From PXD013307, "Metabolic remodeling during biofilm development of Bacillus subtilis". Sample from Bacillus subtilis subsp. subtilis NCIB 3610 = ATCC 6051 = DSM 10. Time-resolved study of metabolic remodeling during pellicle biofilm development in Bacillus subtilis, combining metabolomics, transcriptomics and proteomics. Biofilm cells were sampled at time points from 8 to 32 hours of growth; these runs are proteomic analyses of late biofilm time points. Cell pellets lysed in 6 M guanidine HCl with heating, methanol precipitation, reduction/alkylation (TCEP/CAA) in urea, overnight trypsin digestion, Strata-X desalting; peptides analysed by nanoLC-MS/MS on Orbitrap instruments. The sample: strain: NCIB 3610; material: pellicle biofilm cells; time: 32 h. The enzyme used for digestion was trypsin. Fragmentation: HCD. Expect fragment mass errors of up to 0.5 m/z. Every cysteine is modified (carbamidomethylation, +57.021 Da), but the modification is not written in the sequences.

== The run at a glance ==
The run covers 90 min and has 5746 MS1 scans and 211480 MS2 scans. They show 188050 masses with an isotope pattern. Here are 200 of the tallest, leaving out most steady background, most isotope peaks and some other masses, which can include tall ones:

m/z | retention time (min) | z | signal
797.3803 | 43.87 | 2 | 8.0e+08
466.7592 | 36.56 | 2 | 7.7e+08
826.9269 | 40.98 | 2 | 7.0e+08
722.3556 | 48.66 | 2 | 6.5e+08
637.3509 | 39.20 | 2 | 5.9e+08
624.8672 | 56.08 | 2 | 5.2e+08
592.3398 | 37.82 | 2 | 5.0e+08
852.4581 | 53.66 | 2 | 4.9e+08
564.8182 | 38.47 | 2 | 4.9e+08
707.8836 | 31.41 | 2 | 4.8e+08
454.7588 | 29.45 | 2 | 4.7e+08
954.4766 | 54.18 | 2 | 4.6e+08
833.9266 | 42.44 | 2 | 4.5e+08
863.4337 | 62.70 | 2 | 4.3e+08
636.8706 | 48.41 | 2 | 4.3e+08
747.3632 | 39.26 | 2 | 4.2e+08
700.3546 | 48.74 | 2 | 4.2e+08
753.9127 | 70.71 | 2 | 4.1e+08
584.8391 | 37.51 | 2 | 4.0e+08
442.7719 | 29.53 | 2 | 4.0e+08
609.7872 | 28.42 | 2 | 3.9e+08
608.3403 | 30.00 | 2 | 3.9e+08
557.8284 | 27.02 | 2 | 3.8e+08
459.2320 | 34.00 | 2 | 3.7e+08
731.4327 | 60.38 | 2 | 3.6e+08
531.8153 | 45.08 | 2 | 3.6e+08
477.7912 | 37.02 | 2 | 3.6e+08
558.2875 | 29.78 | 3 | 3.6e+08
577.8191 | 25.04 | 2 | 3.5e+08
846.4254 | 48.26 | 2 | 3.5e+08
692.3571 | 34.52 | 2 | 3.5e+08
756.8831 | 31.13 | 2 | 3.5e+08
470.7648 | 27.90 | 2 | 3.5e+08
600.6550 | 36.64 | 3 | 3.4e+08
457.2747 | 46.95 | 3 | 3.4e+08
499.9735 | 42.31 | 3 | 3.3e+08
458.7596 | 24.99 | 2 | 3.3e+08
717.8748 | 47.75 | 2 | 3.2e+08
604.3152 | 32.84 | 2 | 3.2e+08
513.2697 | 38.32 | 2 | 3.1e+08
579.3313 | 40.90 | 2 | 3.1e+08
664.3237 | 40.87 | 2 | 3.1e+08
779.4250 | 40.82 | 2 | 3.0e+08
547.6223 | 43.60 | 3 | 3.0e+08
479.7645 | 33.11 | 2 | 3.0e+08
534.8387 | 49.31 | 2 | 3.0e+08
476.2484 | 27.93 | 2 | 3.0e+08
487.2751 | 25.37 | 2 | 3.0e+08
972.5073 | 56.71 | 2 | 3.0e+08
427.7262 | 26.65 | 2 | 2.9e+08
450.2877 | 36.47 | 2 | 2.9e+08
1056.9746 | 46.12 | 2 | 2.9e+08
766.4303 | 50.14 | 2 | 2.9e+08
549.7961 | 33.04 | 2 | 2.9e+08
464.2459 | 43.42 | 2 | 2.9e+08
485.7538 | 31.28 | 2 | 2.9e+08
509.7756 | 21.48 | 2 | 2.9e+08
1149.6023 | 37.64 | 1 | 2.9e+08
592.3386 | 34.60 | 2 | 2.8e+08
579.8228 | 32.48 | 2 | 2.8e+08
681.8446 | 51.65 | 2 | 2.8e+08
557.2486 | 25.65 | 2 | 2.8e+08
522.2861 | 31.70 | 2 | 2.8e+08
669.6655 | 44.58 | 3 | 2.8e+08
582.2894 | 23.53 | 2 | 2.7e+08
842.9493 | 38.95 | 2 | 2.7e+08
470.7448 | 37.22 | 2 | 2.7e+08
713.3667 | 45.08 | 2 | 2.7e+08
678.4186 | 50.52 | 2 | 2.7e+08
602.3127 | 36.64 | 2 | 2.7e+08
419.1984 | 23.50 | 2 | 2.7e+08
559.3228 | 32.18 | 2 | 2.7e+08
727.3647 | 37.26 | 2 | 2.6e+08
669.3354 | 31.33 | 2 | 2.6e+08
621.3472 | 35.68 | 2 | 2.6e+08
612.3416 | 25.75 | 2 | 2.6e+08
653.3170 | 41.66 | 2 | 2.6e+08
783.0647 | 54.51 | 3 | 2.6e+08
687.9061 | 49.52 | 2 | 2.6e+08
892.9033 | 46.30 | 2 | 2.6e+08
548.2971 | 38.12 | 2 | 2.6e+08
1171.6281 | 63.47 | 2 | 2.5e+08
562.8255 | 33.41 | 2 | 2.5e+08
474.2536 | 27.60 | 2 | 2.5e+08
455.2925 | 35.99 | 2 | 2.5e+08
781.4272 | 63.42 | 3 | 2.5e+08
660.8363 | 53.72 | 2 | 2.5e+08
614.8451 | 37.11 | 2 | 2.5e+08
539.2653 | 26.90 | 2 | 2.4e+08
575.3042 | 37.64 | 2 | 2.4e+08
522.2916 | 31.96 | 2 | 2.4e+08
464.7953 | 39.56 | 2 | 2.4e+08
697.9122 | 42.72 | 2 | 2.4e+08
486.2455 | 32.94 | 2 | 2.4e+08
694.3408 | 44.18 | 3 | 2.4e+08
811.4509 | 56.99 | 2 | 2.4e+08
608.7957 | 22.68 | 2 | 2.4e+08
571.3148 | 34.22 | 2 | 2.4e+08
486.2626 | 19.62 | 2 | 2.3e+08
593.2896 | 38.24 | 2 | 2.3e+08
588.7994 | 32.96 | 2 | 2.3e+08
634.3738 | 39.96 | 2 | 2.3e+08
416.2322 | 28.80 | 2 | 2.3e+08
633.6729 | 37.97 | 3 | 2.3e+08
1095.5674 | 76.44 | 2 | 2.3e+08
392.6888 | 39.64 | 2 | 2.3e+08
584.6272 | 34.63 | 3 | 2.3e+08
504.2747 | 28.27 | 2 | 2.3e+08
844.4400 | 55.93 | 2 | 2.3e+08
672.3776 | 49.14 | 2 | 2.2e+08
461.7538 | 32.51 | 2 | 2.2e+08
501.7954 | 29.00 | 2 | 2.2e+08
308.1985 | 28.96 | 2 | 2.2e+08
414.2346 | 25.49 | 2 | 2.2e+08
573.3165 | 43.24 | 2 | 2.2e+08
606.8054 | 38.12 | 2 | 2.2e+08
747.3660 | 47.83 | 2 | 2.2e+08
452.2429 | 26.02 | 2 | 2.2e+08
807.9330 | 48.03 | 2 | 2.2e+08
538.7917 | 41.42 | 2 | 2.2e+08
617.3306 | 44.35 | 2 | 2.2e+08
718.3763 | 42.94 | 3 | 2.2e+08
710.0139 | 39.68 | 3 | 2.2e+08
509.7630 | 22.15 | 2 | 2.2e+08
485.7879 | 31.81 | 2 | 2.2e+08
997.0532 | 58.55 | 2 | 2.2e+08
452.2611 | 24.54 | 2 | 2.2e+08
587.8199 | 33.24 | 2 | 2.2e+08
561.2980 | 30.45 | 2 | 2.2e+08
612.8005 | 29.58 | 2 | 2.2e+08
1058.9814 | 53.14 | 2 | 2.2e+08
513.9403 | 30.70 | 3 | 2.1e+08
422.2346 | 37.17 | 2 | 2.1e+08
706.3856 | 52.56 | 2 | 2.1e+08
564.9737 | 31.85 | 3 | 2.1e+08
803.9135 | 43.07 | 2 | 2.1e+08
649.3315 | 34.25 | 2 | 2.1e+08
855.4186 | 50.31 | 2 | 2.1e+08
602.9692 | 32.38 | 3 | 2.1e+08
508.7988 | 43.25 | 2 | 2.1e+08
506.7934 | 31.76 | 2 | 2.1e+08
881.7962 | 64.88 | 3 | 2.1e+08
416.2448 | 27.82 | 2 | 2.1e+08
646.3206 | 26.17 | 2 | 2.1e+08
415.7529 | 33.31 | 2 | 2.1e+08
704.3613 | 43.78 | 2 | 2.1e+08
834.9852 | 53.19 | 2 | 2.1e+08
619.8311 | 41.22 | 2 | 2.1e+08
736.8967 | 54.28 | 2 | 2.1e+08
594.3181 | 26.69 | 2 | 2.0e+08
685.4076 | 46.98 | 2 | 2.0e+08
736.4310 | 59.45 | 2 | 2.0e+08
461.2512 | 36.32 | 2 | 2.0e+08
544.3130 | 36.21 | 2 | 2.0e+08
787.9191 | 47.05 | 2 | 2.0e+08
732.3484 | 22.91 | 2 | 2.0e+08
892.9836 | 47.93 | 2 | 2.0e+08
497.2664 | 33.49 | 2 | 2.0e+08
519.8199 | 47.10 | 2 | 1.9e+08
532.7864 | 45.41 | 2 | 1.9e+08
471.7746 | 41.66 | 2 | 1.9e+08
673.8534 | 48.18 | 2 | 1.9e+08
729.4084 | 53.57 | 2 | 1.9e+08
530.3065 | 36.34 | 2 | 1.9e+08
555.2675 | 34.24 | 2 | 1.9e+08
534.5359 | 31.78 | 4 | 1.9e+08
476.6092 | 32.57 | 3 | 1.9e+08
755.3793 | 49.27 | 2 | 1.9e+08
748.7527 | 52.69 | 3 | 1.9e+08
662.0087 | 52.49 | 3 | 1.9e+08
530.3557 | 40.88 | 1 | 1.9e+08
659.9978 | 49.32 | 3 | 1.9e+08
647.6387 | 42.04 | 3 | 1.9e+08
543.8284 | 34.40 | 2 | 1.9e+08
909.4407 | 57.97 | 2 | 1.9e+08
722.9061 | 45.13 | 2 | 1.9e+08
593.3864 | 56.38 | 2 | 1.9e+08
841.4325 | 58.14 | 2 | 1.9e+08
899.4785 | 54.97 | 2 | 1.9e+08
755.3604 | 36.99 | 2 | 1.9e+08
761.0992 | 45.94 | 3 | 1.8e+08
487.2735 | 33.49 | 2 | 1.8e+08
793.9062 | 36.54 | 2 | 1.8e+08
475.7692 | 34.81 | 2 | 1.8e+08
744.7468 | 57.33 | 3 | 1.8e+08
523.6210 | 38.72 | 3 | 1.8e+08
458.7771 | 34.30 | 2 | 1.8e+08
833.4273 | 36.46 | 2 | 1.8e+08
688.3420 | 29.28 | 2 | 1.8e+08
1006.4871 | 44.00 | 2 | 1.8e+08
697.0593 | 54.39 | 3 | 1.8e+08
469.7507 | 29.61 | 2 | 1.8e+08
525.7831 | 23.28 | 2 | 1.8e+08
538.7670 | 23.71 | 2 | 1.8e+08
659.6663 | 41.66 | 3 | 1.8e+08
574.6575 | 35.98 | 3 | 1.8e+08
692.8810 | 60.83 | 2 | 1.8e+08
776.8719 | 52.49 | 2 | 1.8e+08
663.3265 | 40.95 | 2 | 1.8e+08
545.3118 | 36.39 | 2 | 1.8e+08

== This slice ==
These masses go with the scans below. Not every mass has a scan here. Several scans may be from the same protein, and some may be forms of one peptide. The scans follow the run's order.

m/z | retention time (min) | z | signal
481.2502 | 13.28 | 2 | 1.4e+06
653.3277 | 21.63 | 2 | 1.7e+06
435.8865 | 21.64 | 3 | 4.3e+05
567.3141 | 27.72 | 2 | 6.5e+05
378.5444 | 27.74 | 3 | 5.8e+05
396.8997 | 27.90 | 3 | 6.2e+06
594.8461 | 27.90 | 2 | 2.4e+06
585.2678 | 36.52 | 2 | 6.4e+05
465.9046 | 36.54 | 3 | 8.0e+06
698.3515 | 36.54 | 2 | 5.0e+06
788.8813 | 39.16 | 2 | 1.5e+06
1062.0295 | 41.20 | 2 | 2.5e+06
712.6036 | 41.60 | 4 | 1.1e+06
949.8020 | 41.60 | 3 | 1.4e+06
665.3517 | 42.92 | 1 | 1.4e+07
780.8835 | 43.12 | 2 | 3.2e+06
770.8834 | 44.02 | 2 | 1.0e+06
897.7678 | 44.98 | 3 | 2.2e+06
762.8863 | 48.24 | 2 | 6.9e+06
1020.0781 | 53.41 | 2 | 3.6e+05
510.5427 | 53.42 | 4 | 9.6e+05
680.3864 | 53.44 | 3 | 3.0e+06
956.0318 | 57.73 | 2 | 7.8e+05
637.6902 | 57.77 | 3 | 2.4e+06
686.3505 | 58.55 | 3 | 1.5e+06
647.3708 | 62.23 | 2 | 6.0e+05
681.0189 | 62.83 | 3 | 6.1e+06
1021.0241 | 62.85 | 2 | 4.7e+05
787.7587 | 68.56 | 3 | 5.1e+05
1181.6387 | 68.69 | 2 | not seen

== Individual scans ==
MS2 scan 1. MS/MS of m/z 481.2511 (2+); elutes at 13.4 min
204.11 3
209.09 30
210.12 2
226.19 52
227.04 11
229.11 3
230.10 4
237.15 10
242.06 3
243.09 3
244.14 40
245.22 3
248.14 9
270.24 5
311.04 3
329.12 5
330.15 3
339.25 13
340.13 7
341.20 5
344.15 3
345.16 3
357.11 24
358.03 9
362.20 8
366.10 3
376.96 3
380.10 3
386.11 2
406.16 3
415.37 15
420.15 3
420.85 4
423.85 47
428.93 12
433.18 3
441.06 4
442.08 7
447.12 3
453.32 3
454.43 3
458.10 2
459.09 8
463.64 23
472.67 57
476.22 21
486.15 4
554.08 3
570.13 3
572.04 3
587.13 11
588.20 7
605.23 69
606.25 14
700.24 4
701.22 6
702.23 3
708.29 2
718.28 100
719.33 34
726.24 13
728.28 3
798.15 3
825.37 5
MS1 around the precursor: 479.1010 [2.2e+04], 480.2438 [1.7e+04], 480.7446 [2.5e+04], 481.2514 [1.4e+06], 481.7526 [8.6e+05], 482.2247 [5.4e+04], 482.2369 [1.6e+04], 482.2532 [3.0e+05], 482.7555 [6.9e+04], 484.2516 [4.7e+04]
Ion assignments: b2-18 (226.19) | b2 (244.14) | y2 (248.14) | a3 (329.12) | b3-18 (339.25) | y3-18 (344.15) | y3-17 (345.16) | b3 (357.11) | b3 isotope (358.03) | y3 (362.20) | y7^2+ (423.85) | y4 (476.22) | b4 (486.15) | y5 (605.23) | y5 isotope (606.25) | y6-18 (700.24) | y6 (718.28) | y6 isotope (719.33)
What it could be:
* DKIENNTK [0.99]

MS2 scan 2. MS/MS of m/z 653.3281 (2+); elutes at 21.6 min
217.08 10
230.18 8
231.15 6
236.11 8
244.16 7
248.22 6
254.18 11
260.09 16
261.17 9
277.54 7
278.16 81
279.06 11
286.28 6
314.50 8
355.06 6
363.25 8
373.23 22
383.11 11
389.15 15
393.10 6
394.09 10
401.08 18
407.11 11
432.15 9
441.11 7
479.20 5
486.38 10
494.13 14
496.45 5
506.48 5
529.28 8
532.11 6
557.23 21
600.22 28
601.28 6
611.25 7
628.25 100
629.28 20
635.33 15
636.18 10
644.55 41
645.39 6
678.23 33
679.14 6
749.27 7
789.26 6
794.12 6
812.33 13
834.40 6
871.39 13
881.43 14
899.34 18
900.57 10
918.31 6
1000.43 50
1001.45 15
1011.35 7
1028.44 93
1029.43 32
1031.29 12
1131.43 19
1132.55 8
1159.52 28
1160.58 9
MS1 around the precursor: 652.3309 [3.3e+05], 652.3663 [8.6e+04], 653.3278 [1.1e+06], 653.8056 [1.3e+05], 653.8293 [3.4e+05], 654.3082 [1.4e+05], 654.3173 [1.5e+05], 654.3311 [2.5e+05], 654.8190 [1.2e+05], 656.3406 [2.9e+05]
Ion assignments: b2 (244.16) | y2-18 (260.09) | y2 (278.16) | b3-18 (355.06) | b3 (373.23) | y3-18 (389.15) | y3 (407.11) | y4 (494.13) | a5 (529.28) | b5 (557.23) | b6-17 (611.25) | b6 (628.25) | b6 isotope (629.28) | p-18^2+ (644.55) | y6 (678.23) | y6 isotope (679.14) | y7 (749.27) | b8 (812.33) | a9 (871.39) | b9-18 (881.43) | b9 (899.34) | a10 (1000.43) | b10-17 (1011.35) | b10 (1028.44) | b10 isotope (1029.43) | y11-18 or a11 (1131.43) | b11 (1159.52) | b11 isotope (1160.58)
What it could be:
* RSEIAAPSSEMK [0.99]

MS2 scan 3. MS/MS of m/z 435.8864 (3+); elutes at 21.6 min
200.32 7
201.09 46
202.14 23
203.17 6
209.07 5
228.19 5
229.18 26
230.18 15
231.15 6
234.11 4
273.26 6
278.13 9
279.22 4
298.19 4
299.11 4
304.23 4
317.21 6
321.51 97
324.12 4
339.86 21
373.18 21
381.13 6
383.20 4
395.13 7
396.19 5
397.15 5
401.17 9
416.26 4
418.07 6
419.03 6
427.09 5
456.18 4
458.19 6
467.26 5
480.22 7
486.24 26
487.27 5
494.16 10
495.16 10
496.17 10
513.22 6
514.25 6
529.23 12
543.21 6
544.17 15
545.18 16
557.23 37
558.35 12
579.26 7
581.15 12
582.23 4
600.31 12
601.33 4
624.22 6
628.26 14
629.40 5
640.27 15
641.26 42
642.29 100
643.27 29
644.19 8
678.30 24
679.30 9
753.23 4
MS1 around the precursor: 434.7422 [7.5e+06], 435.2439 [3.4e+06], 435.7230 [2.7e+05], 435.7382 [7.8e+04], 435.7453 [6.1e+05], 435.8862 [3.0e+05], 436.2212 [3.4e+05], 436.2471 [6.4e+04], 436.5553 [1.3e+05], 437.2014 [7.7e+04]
The same neutral mass as scan 2, at another charge and at about the same time. Shared peaks include that scan's b3, b5, b6, y2, y4 and y6.
Ion assignments: y2 (278.13) | y6^2+ (339.86) | b3 (373.18) | y9^2+ (467.26) | b4 (486.24) | b4 isotope (487.27) | y4 (494.16) | a5 (529.23) | b5 (557.23) | b5 isotope (558.35) | y5 (581.15) | y5 isotope (582.23) | b6 (628.26) | b6 isotope (629.40) | y6 (678.30) | y6 isotope (679.30)
What it could be:
* RSEIAAPSSEMK [0.98]

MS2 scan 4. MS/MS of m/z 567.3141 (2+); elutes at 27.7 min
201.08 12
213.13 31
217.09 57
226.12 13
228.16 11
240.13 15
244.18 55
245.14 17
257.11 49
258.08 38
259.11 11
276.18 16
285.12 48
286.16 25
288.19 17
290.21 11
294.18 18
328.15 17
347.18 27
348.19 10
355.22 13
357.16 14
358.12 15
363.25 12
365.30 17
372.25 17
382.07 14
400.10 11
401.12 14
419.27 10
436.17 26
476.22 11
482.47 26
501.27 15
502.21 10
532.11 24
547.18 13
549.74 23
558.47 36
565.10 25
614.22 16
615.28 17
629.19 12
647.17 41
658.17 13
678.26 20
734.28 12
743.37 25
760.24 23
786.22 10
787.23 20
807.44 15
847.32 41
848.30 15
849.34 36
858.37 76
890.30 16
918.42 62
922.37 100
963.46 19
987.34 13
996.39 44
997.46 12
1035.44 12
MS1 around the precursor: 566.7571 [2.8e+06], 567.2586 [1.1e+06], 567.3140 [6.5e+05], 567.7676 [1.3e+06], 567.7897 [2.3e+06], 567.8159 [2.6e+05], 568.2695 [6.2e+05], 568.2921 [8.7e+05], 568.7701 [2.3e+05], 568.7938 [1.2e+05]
Ion assignments: y2-18 (226.12) | b3 (228.16) | y2 (244.18) | y3-18 (355.22) | y8^2+ (482.47) | b5-18 (501.27) | p-18^2+ (558.47) | y5 (615.28) | y6 or b7-18 (743.37) | b8 (890.30) | y8 (963.46) | b9 (987.34)
What it could be:
* GLGYKLEEPK [0.90]

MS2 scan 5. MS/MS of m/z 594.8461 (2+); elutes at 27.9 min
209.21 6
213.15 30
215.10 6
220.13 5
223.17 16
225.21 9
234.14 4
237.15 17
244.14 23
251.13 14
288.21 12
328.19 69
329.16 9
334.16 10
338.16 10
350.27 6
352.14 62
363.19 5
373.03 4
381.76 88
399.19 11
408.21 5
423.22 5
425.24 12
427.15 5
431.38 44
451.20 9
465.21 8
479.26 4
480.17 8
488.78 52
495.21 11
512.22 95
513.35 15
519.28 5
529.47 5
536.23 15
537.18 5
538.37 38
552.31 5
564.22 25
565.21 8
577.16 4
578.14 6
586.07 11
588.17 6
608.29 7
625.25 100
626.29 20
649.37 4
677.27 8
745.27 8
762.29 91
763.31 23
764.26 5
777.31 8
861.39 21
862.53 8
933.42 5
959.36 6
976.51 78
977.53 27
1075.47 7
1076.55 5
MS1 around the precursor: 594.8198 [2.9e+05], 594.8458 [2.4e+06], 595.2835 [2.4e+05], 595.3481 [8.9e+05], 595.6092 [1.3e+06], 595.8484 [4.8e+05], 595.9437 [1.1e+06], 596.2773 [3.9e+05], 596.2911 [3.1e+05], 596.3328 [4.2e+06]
Ion assignments: b2 (213.15) | y2 (288.21) | b3 (328.19) | y6^2+ (381.76) | a4 (399.19) | y3-17 (408.21) | y3 (425.24) | b4 (427.15) | y7^2+ (431.38) | b8^2+ (451.20) | y8^2+ (488.78) | y4-17 (495.21) | y4 (512.22) | y4 isotope (513.35) | a5 (536.23) | y9^2+ (538.37) | b5 (564.22) | b5 isotope (565.21) | p-18^2+ (586.07) | y5-17 (608.29) | y5 (625.25) | y5 isotope (626.29) | a6 (649.37) | b6 (677.27) | y6 (762.29) | y6 isotope (763.31) | y7 (861.39) | y7 isotope (862.53) | y8 (976.51) | y8 isotope (977.53) | y9 (1075.47) | y9 isotope (1076.55)
What it could be:
* IVDVHISHLR [0.99]

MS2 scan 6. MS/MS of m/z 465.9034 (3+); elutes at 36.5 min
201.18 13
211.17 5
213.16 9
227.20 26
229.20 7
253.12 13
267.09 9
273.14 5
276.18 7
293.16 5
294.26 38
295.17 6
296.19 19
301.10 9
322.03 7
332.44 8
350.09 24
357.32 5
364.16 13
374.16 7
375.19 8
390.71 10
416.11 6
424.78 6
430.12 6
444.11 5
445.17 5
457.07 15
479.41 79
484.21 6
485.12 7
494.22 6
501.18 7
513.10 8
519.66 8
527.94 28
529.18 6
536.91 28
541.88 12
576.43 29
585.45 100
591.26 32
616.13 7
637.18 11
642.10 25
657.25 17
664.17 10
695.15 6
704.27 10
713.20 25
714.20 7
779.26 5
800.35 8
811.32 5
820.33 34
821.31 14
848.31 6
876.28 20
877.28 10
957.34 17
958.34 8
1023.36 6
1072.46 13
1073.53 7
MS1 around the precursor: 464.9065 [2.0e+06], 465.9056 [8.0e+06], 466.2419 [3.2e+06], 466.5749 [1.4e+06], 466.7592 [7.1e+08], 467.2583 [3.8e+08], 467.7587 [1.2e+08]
Ion assignments: b2 (227.20) | y3^2+ (229.20) | y2-18 (276.18) | y2 (294.26) | a3 (296.19) | y9^3+ (390.71) | y3 (457.07) | y7^2+ (479.41) | y8^2+ (536.91) | b5 or y9-18^2+ (576.43) | y9^2+ (585.45) | y10^2+ (642.10) | y5 (657.25) | y6 (820.33) | y6 isotope (821.31) | y7 (957.34) | y7 isotope (958.34) | y8 (1072.46) | y8 isotope (1073.53)
What it could be:
* ILPDHYEAYFK [0.99]

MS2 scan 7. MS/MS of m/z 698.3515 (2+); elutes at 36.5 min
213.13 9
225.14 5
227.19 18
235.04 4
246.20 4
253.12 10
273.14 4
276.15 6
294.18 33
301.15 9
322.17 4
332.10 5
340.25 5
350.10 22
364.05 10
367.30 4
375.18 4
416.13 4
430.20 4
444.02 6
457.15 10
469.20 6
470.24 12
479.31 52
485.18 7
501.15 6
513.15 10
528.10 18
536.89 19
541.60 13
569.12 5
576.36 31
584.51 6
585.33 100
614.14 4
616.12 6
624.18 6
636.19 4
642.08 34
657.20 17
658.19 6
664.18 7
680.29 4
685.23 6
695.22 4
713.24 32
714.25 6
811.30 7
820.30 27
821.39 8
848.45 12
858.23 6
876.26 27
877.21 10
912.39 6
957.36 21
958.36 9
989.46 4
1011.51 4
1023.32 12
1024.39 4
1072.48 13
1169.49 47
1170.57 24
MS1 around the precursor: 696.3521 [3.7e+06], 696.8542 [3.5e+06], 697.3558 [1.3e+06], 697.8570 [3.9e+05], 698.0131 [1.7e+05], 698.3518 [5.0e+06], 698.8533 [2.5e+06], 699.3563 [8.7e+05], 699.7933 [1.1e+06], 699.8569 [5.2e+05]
Same neutral mass as scan 6, at another charge and at about the same time. The peaks in common include scan 6's y5, y6, y7, y7^2+, y8, y8^2+, y9^2+ and y10^2+.
Ion assignments: b2 (227.19) | y2-18 (276.15) | y2 (294.18) | y3 (457.15) | b8^2+ or y7-18^2+ (470.24) | y7^2+ (479.31) | y4 (528.10) | y8^2+ (536.89) | b5 (576.36) | y9^2+ (585.33) | y10^2+ (642.08) | y5 (657.20) | y5 isotope (658.19) | y6 (820.30) | y6 isotope (821.39) | y7 (957.36) | y7 isotope (958.36) | y8 (1072.48) | y9 (1169.49) | y9 isotope (1170.57)
What it could be:
* ILPDHYEAYFK [0.99]

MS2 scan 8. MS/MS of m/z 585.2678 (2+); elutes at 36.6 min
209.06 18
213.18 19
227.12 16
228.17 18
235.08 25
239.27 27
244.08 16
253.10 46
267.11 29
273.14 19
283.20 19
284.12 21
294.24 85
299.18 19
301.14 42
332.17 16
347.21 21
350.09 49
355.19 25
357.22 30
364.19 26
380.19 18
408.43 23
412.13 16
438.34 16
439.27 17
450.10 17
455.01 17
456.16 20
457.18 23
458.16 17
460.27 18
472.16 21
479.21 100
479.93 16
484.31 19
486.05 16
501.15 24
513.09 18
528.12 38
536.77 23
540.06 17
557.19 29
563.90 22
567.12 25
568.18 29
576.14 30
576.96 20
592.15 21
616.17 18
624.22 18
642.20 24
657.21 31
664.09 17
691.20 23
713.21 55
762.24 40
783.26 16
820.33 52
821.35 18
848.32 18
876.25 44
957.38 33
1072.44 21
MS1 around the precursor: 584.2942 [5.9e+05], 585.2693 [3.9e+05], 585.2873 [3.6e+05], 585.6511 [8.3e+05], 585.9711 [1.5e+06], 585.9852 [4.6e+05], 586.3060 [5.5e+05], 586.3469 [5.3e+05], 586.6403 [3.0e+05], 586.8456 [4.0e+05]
Compared with scan 6, this peptide measures about 226.17 Da lighter. The two peak together, so the shorter may have broken off the longer in the ion source. Shared peaks include scan 6's y2, y3, y5, y6, y7, y7^2+, y8 and y8^2+.
Ion assignments: b2 (213.18) | y2 (294.24) | b3-18 (332.17) | b3 (350.09) | y3 (457.18) | y7^2+ (479.21) | b4 (513.09) | y4 (528.12) | y8^2+ (536.77) | p-18^2+ (576.14) | b5-18 (624.22) | b5 (642.20) | y5 (657.21) | b6 (713.21) | y6 (820.33) | y6 isotope (821.35) | a7 (848.32) | b7 (876.25) | y7 (957.38) | y8 (1072.44)
What it could be:
* PDHYEAYFK [0.99]

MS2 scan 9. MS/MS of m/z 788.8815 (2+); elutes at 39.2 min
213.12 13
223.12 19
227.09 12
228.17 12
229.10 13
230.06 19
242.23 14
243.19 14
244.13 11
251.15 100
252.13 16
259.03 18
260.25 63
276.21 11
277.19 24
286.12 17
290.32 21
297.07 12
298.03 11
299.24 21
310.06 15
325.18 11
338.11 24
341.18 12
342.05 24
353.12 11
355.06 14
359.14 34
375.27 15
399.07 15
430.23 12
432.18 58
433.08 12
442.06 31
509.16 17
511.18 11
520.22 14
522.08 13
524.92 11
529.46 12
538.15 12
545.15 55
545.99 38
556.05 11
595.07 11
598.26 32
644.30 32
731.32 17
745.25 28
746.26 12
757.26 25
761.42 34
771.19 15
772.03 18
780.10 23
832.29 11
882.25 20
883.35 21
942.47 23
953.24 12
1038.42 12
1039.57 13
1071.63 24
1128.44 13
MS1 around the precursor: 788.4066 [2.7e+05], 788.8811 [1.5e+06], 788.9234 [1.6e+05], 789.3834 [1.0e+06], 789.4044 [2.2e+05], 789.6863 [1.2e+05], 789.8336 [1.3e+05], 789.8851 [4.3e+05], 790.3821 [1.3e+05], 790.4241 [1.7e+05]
Ion assignments: b2-17 (213.12) | b2 (230.06) | y2-18 (242.23) | y2-17 (243.19) | y2 (260.25) | b3-18 (341.18) | b3-17 (342.05) | b3 (359.14) | y3 (375.27) | y4 (432.18) | y4 isotope (433.08) | y5 (545.15) | y6 (644.30) | y7 (757.26) | p-18^2+ (780.10) | y9 (942.47) | y10 (1071.63) | b10-17 (1128.44)
What it could be:
* NDEM[Oxidation]EGQIVIGDLK [0.99]

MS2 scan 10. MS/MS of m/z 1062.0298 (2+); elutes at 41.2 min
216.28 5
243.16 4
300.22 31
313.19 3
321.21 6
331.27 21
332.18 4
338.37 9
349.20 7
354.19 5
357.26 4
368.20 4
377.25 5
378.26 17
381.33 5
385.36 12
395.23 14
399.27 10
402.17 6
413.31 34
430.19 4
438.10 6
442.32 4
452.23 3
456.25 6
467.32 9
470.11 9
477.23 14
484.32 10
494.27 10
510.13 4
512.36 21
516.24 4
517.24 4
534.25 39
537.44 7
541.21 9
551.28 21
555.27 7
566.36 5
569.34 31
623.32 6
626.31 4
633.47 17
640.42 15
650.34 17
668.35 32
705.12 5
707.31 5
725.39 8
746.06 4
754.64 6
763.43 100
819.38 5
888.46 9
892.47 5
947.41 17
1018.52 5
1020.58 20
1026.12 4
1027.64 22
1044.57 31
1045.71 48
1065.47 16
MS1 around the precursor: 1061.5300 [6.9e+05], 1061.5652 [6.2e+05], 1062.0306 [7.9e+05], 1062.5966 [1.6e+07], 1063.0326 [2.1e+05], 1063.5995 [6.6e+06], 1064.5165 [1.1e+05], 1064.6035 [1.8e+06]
Ion assignments: -
What it could be: no peptide assigned

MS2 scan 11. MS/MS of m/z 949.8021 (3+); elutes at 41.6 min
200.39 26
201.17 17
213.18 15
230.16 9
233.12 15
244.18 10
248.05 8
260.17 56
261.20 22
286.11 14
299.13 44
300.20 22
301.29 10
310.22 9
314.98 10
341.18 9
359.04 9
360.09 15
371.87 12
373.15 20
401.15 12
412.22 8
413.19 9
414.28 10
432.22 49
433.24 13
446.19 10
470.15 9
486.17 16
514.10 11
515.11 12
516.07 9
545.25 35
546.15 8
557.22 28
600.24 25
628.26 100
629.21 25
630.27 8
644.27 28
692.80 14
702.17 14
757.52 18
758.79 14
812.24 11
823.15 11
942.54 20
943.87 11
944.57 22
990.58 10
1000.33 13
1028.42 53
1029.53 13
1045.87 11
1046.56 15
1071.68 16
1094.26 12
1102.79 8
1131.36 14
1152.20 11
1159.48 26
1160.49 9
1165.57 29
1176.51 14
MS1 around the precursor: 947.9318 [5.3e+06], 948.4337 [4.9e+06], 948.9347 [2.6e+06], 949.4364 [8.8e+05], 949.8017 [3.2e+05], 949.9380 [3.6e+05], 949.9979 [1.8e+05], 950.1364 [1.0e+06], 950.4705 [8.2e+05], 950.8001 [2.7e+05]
Relative to scan 2, this peptide measures about 1541.74 Da heavier. Recurring here: that scan's b2, b3, b5, b6, b10 and b11.
Ion assignments: b2 (244.18) | y2 (260.17) | b3 (373.15) | y4 (432.22) | y4 isotope (433.24) | b4 (486.17) | y5 (545.25) | y5 isotope (546.15) | b5 (557.22) | b6 (628.26) | b6 isotope (629.21) | y6 or b12^2+ (644.27) | y7 (757.52) | b14^2+ (758.79) | y9 (942.54) | p-18^3+ (943.87) | b10 (1028.42) | b10 isotope (1029.53) | b19^2+ (1045.87) | y10 (1071.68) | b20^2+ (1102.79) | b21^2+ (1152.20) | b11 (1159.48) | b11 isotope (1160.49)
What it could be:
* RSEIAAPSSEMKNDEMEGQIVIGDLK [0.99]

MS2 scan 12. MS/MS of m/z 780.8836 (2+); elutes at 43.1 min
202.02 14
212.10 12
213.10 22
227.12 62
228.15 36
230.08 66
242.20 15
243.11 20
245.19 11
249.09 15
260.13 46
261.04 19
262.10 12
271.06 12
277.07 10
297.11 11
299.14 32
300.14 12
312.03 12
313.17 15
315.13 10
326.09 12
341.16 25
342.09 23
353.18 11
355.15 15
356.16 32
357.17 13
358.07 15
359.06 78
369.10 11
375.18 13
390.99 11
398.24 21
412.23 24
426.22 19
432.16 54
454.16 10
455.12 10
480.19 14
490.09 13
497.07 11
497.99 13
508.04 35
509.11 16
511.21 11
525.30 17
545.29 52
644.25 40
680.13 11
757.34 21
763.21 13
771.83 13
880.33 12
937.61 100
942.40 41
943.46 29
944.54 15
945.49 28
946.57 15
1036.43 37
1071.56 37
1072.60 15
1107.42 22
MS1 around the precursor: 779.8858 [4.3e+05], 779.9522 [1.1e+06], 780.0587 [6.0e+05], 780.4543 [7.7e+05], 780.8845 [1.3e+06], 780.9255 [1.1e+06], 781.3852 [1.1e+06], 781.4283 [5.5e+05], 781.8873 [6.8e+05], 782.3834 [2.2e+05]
Relative to scan 9, this peptide measures about 16.00 Da lighter. Recurring here: scan 9's y2, y3, y4, y5, y6, y7, y9 and y10.
Ion assignments: a2 (202.02) | b2-18 (212.10) | b2 (230.08) | y2-18 (242.20) | y2-17 (243.11) | y2 (260.13) | b3 (359.06) | y3 (375.18) | y4 (432.16) | b4 (490.09) | y5 (545.29) | y6 (644.25) | y7 (757.34) | p-18^2+ (771.83) | y9 (942.40) | y9 isotope (943.46) | y10 (1071.56) | y10 isotope (1072.60)
What it could be:
* NDEMEGQIVIGDLK [0.99]

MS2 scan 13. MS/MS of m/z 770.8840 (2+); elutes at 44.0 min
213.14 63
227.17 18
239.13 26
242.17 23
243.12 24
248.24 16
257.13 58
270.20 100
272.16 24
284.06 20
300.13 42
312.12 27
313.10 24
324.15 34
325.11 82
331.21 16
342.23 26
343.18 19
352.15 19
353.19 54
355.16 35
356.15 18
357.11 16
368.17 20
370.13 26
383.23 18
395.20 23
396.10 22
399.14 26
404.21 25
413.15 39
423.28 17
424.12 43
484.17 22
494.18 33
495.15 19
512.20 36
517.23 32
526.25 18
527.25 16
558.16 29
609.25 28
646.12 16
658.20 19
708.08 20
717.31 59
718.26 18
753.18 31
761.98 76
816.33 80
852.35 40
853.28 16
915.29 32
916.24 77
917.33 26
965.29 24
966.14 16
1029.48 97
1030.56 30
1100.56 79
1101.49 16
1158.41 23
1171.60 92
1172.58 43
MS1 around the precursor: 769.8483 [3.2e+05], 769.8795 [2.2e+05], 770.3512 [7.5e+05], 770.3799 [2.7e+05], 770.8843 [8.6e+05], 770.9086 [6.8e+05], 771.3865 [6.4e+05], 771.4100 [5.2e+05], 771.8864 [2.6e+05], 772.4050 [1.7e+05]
Ion assignments: b2 (213.14) | a3 (242.17) | y2 (248.24) | b3 (270.20) | b4 (383.23) | y3 (395.20) | a5 (484.17) | b5-18 (494.18) | b5 (512.20) | y4 (558.16) | p-18^2+ (761.98) | y8 (916.24) | y8 isotope (917.33) | y9 (1029.48) | y9 isotope (1030.56) | y10 (1158.41)
What it could be:
* VLGLELGADDYM[Oxidation]TK [0.99]

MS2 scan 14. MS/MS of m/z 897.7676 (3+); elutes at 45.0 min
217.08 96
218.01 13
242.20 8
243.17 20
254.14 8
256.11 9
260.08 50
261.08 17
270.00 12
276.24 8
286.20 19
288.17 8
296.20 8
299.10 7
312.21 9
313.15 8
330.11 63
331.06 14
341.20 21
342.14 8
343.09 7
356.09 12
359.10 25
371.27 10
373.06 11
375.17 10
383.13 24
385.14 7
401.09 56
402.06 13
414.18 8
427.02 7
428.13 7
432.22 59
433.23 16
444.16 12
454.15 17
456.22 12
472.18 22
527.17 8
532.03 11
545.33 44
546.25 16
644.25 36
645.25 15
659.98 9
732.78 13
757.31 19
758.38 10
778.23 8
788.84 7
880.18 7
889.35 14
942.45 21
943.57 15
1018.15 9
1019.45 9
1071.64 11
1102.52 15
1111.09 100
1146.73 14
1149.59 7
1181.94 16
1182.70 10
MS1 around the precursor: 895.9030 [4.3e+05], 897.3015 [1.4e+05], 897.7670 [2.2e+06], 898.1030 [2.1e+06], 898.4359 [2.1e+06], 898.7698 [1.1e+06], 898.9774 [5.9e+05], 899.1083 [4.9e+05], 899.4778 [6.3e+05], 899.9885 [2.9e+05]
Relative to scan 11, this peptide measures about 156.10 Da lighter. Shared peaks include that scan's y2, y4, y5, y7, y9 and y10. Moved by the same mass: scan 11's b3 to 217.08 (b2 here), b4 to 330.11 (b3 here), b5 to 401.09 (b4 here), b6 to 472.18 (b5 here).
Ion assignments: b2 (217.08) | y2-18 (242.20) | y2 (260.08) | b3 (330.11) | y3 (375.17) | b4-18 (383.13) | b4 (401.09) | b4 isotope (402.06) | y4-18 (414.18) | y4 (432.22) | y4 isotope (433.23) | a5 (444.16) | b5-18 (454.15) | b5 (472.18) | y5 (545.33) | y5 isotope (546.25) | y6 (644.25) | y6 isotope (645.25) | y7 (757.31) | y7 isotope (758.38) | y9 (942.45) | y9 isotope (943.57) | y10 (1071.64) | y22^2+ (1181.94)
What it could be:
* SEIAAPSSEMKNDEMEGQIVIGDLK [0.99]

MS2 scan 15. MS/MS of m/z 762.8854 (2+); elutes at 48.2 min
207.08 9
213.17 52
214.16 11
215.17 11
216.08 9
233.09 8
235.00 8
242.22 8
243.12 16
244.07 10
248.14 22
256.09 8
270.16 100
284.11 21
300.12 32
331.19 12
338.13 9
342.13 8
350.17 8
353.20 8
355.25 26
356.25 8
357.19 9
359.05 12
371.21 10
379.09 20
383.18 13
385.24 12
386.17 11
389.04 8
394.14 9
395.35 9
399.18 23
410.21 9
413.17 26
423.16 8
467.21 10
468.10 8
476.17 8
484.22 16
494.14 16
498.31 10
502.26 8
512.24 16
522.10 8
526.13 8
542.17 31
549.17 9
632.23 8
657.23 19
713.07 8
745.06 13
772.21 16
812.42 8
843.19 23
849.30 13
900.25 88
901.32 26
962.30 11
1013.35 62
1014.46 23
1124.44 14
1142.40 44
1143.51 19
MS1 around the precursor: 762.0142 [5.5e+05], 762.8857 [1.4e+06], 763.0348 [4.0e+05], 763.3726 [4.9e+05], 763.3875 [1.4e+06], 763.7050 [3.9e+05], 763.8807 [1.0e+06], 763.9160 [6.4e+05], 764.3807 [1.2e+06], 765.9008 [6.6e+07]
Relative to scan 13, this peptide measures about 16.00 Da lighter. Shared peaks include that scan's b2, b3, b4, b5 and y2. Moved by the same mass: scan 13's y3 to 379.09, y4 to 542.17, y8 to 900.25, y9 to 1013.35, y10 to 1142.40.
Ion assignments: b2 (213.17) | a3 (242.22) | y2 (248.14) | b3 (270.16) | a4 (355.25) | y3 (379.09) | b4 (383.18) | a5 (484.22) | b5-18 (494.14) | b5 (512.24) | y4 (542.17) | y5 (657.23) | y6 (772.21) | y7 (843.19) | y8 (900.25) | y8 isotope (901.32) | y9 (1013.35) | y9 isotope (1014.46) | y10-18 (1124.44) | y10 (1142.40) | y10 isotope (1143.51)
What it could be:
* VLGLELGADDYMTK [0.99]

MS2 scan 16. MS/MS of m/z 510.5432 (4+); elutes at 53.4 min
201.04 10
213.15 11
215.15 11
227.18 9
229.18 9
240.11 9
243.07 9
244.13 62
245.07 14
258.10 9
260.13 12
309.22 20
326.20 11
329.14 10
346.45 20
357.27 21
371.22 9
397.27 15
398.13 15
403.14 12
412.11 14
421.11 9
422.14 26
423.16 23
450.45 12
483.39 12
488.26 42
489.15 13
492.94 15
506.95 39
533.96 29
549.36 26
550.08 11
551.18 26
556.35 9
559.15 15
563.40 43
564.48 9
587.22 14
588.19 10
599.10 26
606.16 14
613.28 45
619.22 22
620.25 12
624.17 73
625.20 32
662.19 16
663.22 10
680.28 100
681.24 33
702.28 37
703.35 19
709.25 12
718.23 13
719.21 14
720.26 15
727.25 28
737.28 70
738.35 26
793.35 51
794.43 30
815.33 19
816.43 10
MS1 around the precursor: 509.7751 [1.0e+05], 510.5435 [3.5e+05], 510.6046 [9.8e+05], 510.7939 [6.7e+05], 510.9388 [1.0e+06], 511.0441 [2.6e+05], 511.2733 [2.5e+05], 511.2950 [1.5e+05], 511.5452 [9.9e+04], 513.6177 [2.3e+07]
Ion assignments: y2 (244.13) | b3 (329.14) | y3 (357.27) | y4 (488.26) | y4 isotope (489.15) | b9^2+ (506.95) | b5 (559.15) | b10^2+ (563.40) | y5 (587.22) | b11^2+ (613.28) | y6 (702.28) | y6 isotope (703.35) | y7 (815.33) | y7 isotope (816.43)
What it could be:
* KAETEKPDLIVLDVMLPK [0.99]

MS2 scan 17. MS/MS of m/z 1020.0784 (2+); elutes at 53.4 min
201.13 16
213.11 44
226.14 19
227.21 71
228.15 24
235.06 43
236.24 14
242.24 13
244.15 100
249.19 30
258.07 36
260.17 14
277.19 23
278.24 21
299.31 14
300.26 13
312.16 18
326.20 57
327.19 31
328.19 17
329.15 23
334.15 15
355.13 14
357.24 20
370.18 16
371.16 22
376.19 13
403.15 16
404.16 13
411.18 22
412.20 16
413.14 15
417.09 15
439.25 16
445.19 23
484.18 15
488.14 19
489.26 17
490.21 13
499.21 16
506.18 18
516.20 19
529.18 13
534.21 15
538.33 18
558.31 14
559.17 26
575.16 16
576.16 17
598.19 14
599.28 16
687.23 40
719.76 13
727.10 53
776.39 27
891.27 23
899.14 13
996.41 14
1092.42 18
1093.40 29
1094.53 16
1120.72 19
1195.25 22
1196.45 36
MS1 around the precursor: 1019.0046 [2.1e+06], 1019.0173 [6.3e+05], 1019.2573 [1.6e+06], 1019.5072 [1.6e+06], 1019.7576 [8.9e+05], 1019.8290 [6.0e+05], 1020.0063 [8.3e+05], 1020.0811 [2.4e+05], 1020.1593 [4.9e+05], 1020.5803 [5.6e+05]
The same neutral mass as scan 16, at another charge and at about the same time. Shared peaks include scan 16's b3, b5, y2, y3 and y4.
Ion assignments: y2-18 (226.14) | y2 (244.15) | b3-17 (312.16) | b3 (329.15) | y3 (357.24) | y4 (488.14) | b5 (559.17) | b6 (687.23) | b13^2+ (727.10)
What it could be:
* KAETEKPDLIVLDVMLPK [0.90]

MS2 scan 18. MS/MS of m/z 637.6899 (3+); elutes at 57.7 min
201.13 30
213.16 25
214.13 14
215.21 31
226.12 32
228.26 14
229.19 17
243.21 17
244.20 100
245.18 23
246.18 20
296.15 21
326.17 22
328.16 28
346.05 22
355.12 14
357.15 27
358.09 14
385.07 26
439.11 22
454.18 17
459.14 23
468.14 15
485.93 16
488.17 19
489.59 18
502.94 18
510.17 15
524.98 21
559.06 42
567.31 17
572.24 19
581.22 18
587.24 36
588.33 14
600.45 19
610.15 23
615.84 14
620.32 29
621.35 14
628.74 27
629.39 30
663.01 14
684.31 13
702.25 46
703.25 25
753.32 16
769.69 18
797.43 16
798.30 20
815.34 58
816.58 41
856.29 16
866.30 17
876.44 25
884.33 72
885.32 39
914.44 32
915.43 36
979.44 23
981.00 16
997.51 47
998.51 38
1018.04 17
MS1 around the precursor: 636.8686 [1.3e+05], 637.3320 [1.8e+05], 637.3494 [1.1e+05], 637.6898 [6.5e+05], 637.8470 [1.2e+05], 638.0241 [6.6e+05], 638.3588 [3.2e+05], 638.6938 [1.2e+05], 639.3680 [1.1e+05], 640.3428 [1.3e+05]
Relative to scan 17, this peptide measures about 128.09 Da lighter. Shared peaks include that scan's y2, y3 and y4. Moved by the same mass, divided by the ion's charge: that scan's b3 to 201.13 (b2 here), b6 to 559.06 (b5 here), b13^2+ to 663.01 (b12^2+ here).
Ion assignments: b2 (201.13) | y2-18 (226.12) | y2 (244.20) | y3 (357.15) | y4 (488.17) | b5 (559.06) | y5 (587.24) | y5 isotope (588.33) | y11^2+ (628.74) | b12^2+ (663.01) | y6-18 (684.31) | y6 (702.25) | y6 isotope (703.25) | y7 (815.34) | b8-18 (866.30) | b8 (884.33) | b8 isotope (885.32) | y8 (914.44) | b9-18 (979.44) | b9 (997.51) | b9 isotope (998.51)
What it could be:
* AETEKPDLIVLDVMLPK [0.99]

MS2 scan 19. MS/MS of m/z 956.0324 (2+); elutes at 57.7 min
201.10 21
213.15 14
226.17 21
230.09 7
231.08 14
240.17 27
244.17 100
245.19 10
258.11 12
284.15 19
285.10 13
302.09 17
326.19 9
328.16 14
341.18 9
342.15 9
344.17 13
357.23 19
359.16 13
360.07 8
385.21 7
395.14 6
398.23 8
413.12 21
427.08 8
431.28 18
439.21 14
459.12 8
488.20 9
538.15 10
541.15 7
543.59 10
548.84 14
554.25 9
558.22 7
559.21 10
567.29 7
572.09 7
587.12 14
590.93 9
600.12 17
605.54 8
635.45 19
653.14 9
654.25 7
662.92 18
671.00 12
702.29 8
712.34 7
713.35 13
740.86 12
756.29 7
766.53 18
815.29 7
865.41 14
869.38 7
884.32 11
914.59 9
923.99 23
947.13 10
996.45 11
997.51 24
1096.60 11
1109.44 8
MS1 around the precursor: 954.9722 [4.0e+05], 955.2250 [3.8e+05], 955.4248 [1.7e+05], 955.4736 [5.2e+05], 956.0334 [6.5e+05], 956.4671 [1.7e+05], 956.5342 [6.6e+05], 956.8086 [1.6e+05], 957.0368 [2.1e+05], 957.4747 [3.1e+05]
Same neutral mass as scan 18, at another charge and at about the same time. Shared peaks include scan 18's b5, b8, b9, y2, y3, y4, y6 and y8.
Ion assignments: b2 (201.10) | y2-18 (226.17) | y2 (244.17) | b3-18 (284.15) | b3 (302.09) | y3 (357.23) | b4-18 (413.12) | b4 (431.28) | y4 (488.20) | b5-18 (541.15) | b5 (559.21) | y6 (702.29) | b13^2+ (712.34) | b8 (884.32) | y8 (914.59) | p-18^2+ (947.13) | b9 (997.51) | b10 (1096.60)
What it could be:
* AETEKPDLIVLDVMLPK [0.99]

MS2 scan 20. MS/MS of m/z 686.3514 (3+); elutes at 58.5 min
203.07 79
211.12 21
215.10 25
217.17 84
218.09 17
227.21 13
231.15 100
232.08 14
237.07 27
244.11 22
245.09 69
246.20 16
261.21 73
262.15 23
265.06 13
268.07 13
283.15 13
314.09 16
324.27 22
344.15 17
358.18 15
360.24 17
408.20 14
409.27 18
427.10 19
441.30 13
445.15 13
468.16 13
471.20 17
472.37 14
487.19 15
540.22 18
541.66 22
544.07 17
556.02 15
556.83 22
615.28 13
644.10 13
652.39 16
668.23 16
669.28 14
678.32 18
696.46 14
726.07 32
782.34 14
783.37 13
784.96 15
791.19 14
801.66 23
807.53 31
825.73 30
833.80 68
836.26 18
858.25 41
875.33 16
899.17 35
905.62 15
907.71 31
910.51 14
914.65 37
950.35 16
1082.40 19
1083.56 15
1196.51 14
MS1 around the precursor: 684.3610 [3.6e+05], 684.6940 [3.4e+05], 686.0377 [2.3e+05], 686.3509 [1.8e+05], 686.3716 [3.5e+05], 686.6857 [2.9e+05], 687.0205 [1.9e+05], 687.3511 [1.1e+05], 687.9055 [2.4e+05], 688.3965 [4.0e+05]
Ion assignments: a2 (217.17) | y2-18 (244.11) | b2 (245.09) | y3 (409.27) | b4-18 (471.20) | y9^2+ (541.66) | y6 (782.34) | y13^2+ (784.96) | y14^2+ (833.80) | y7 (910.51) | y9 (1082.40) | y9 isotope (1083.56)
What it could be:
* LMFPILM[Oxidation]LTAKDEEFDK [0.55]
* LM[Oxidation]FPILMLTAKDEEFDK [0.40]

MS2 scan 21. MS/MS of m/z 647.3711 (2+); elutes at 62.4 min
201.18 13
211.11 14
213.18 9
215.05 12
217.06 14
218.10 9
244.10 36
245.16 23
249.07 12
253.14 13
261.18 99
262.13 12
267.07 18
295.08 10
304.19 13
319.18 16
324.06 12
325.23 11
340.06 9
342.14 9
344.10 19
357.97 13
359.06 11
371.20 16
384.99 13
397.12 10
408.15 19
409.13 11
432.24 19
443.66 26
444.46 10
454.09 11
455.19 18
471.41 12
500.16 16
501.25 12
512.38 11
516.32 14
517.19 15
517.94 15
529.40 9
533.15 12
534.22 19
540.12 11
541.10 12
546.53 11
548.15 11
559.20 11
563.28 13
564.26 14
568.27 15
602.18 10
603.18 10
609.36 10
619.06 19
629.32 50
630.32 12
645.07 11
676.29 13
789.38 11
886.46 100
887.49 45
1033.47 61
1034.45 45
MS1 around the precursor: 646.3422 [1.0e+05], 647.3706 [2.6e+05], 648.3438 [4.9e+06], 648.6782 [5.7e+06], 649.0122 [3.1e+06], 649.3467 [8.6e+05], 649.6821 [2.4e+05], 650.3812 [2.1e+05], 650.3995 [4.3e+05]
Ion assignments: y2 (218.10) | b2 (261.18) | y3 (319.18) | b3 (408.15) | y4 (432.24) | y5 (563.28) | y6 (676.29) | y7 (789.38) | y8 (886.46) | y8 isotope (887.49) | y9 (1033.47) | y9 isotope (1034.45)
What it could be:
* LM[Oxidation]FPILMLTAK [0.99]

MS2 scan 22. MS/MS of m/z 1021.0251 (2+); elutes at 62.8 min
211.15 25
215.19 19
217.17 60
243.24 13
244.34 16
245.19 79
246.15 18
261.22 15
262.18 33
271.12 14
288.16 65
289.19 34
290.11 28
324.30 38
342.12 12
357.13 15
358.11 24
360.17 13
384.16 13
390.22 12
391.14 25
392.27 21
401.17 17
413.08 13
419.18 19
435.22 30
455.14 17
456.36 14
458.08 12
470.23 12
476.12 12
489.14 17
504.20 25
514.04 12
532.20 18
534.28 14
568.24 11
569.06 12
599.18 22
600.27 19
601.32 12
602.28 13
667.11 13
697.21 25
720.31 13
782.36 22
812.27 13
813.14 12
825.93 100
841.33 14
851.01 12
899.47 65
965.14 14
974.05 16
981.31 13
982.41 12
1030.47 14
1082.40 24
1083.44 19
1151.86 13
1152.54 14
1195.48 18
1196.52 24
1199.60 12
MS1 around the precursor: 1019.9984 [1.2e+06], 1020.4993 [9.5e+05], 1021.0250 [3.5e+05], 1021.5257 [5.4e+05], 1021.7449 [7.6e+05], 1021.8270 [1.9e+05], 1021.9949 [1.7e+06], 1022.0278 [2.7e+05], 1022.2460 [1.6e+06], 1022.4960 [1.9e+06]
Ion assignments: a2 (217.17) | b2 (245.19) | y2 (262.18) | b3 (392.27) | b4 (489.14) | b5 (602.28) | y6 (782.36) | y9 (1082.40) | y9 isotope (1083.44) | y10 (1195.48)
What it could be:
* LMFPILMLTAKDEEFDK [0.99]

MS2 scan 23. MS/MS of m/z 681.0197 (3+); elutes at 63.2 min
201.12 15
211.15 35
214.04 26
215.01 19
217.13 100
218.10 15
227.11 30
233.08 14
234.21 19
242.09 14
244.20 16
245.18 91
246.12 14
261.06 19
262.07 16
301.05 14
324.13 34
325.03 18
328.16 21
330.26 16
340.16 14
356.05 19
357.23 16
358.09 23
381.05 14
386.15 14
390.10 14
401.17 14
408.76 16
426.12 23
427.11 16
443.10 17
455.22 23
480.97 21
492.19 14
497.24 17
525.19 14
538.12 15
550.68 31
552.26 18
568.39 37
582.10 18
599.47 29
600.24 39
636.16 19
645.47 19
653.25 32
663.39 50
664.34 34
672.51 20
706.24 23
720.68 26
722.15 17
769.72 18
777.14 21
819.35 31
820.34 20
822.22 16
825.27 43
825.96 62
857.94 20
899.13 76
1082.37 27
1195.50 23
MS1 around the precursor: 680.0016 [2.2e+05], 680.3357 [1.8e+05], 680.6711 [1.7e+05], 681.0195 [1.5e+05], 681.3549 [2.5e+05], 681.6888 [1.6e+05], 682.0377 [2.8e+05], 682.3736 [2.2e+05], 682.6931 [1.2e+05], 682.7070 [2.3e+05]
Same neutral mass as scan 22, in a different charge state and at about the same time. Shared peaks include that scan's b2, y9 and y10.
Ion assignments: a2 (217.13) | b2-18 (227.11) | b2 (245.18) | y11^3+ (443.10) | y4 (538.12) | y14^3+ (550.68) | y12^2+ (720.68) | y13^2+ (777.14) | y14^2+ (825.27) | y15^2+ (899.13) | y9 (1082.37) | y10 (1195.50)
What it could be:
* LMFPILMLTAKDEEFDK [0.99]

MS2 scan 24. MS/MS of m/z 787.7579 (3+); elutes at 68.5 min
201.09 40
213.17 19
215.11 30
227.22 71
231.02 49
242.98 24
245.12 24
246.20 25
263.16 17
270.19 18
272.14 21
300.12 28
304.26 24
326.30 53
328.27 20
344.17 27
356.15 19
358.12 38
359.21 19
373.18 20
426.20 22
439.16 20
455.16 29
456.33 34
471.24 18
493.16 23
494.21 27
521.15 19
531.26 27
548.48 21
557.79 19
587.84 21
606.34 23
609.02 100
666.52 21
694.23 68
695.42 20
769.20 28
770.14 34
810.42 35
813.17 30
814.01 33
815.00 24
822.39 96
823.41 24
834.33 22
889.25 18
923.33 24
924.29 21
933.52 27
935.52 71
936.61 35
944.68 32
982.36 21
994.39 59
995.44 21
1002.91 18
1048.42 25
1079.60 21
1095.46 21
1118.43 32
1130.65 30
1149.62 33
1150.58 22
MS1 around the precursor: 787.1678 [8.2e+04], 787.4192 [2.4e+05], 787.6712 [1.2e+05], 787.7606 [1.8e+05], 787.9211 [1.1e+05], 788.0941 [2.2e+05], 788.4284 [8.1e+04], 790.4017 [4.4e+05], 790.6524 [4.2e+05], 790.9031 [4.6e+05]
Ion assignments: b2 (227.22) | y2 (304.26) | b3 (326.30) | y4 (531.26) | b10-18^2+ (548.48) | y5 (694.23) | y5 isotope (695.42) | y6 (822.39) | y6 isotope (823.41) | y7 (935.52) | y7 isotope (936.61) | y9 (1149.62) | y9 isotope (1150.58)
What it could be:
* ILVVDDEESIVTLLQYNLER [0.90]

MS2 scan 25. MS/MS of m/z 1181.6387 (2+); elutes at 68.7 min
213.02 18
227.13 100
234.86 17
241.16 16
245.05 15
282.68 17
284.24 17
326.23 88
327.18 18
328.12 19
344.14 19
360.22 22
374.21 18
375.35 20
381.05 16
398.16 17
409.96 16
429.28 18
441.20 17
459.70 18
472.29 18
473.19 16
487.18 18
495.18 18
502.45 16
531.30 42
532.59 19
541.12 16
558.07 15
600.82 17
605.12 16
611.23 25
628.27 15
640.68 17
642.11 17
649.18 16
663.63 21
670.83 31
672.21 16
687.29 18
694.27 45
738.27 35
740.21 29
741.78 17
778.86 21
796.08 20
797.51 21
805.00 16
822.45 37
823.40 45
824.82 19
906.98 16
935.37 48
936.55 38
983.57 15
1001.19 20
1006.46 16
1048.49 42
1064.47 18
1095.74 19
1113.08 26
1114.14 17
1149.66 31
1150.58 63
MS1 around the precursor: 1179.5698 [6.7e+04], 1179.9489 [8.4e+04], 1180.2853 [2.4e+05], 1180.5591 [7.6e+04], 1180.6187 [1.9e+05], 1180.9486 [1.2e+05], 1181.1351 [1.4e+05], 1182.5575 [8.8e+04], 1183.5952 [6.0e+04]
Ion assignments: b2 (227.13) | b3 (326.23) | y4 (531.30) | y5 (694.27) | y6 (822.45) | y7 (935.37) | y8 (1048.49) | y9 (1149.66)
What it could be:
* ILVVDDEESIVTLLQYNLER selected as M+1 [0.90]

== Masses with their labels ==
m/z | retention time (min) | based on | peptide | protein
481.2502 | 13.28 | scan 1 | DKIENNTK | phoP
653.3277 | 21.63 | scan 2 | RSEIAAPSSEMK | phoP
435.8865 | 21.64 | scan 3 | RSEIAAPSSEMK | phoP
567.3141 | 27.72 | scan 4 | GLGYKLEEPK | phoP
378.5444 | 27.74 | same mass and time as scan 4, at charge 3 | GLGYKLEEPK | phoP
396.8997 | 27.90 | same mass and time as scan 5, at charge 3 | IVDVHISHLR | phoP
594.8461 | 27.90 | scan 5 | IVDVHISHLR | phoP
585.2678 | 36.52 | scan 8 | PDHYEAYFK | phoP
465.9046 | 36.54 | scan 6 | ILPDHYEAYFK | phoP
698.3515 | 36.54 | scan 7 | ILPDHYEAYFK | phoP
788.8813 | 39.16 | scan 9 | NDEM[Oxidation]EGQIVIGDLK | phoP
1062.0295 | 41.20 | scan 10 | unlabelled | -
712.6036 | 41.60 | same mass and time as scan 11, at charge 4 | RSEIAAPSSEMKNDEMEGQIVIGDLK | phoP
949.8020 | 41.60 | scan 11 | RSEIAAPSSEMKNDEMEGQIVIGDLK | phoP
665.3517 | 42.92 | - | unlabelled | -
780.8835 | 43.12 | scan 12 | NDEMEGQIVIGDLK | phoP
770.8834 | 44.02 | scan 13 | VLGLELGADDYM[Oxidation]TK | phoP
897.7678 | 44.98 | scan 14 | SEIAAPSSEMKNDEMEGQIVIGDLK | phoP
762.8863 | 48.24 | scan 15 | VLGLELGADDYMTK | phoP
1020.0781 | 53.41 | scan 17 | KAETEKPDLIVLDVMLPK | phoP
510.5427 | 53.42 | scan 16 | KAETEKPDLIVLDVMLPK | phoP
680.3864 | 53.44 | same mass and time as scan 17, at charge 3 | KAETEKPDLIVLDVMLPK | phoP
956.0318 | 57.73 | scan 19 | AETEKPDLIVLDVMLPK | phoP
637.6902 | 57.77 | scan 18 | AETEKPDLIVLDVMLPK | phoP
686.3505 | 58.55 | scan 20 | LMFPILM[Oxidation]LTAKDEEFDK (site uncertain) | phoP
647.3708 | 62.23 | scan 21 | LM[Oxidation]FPILMLTAK | phoP
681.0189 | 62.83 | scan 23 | LMFPILMLTAKDEEFDK | phoP
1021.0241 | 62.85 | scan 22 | LMFPILMLTAKDEEFDK | phoP
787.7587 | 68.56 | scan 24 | ILVVDDEESIVTLLQYNLER | phoP
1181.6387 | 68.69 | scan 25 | ILVVDDEESIVTLLQYNLER selected as M+1 | phoP

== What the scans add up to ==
- Scans 1, 2, 3, 4, 5, 6, 7, 8, 9, 11, 12, 13, 14, 15, 16, 17, 18, 19, 20, 21, 22, 23, 24 and 25: 15 peptides of Alkaline phosphatase synthesis transcriptional regulatory protein PhoP (phoP, P13792). These scans cover residues 5-24, 41-58, 73-103, 120-156, 201-218 and 228-237 of its 240 residues.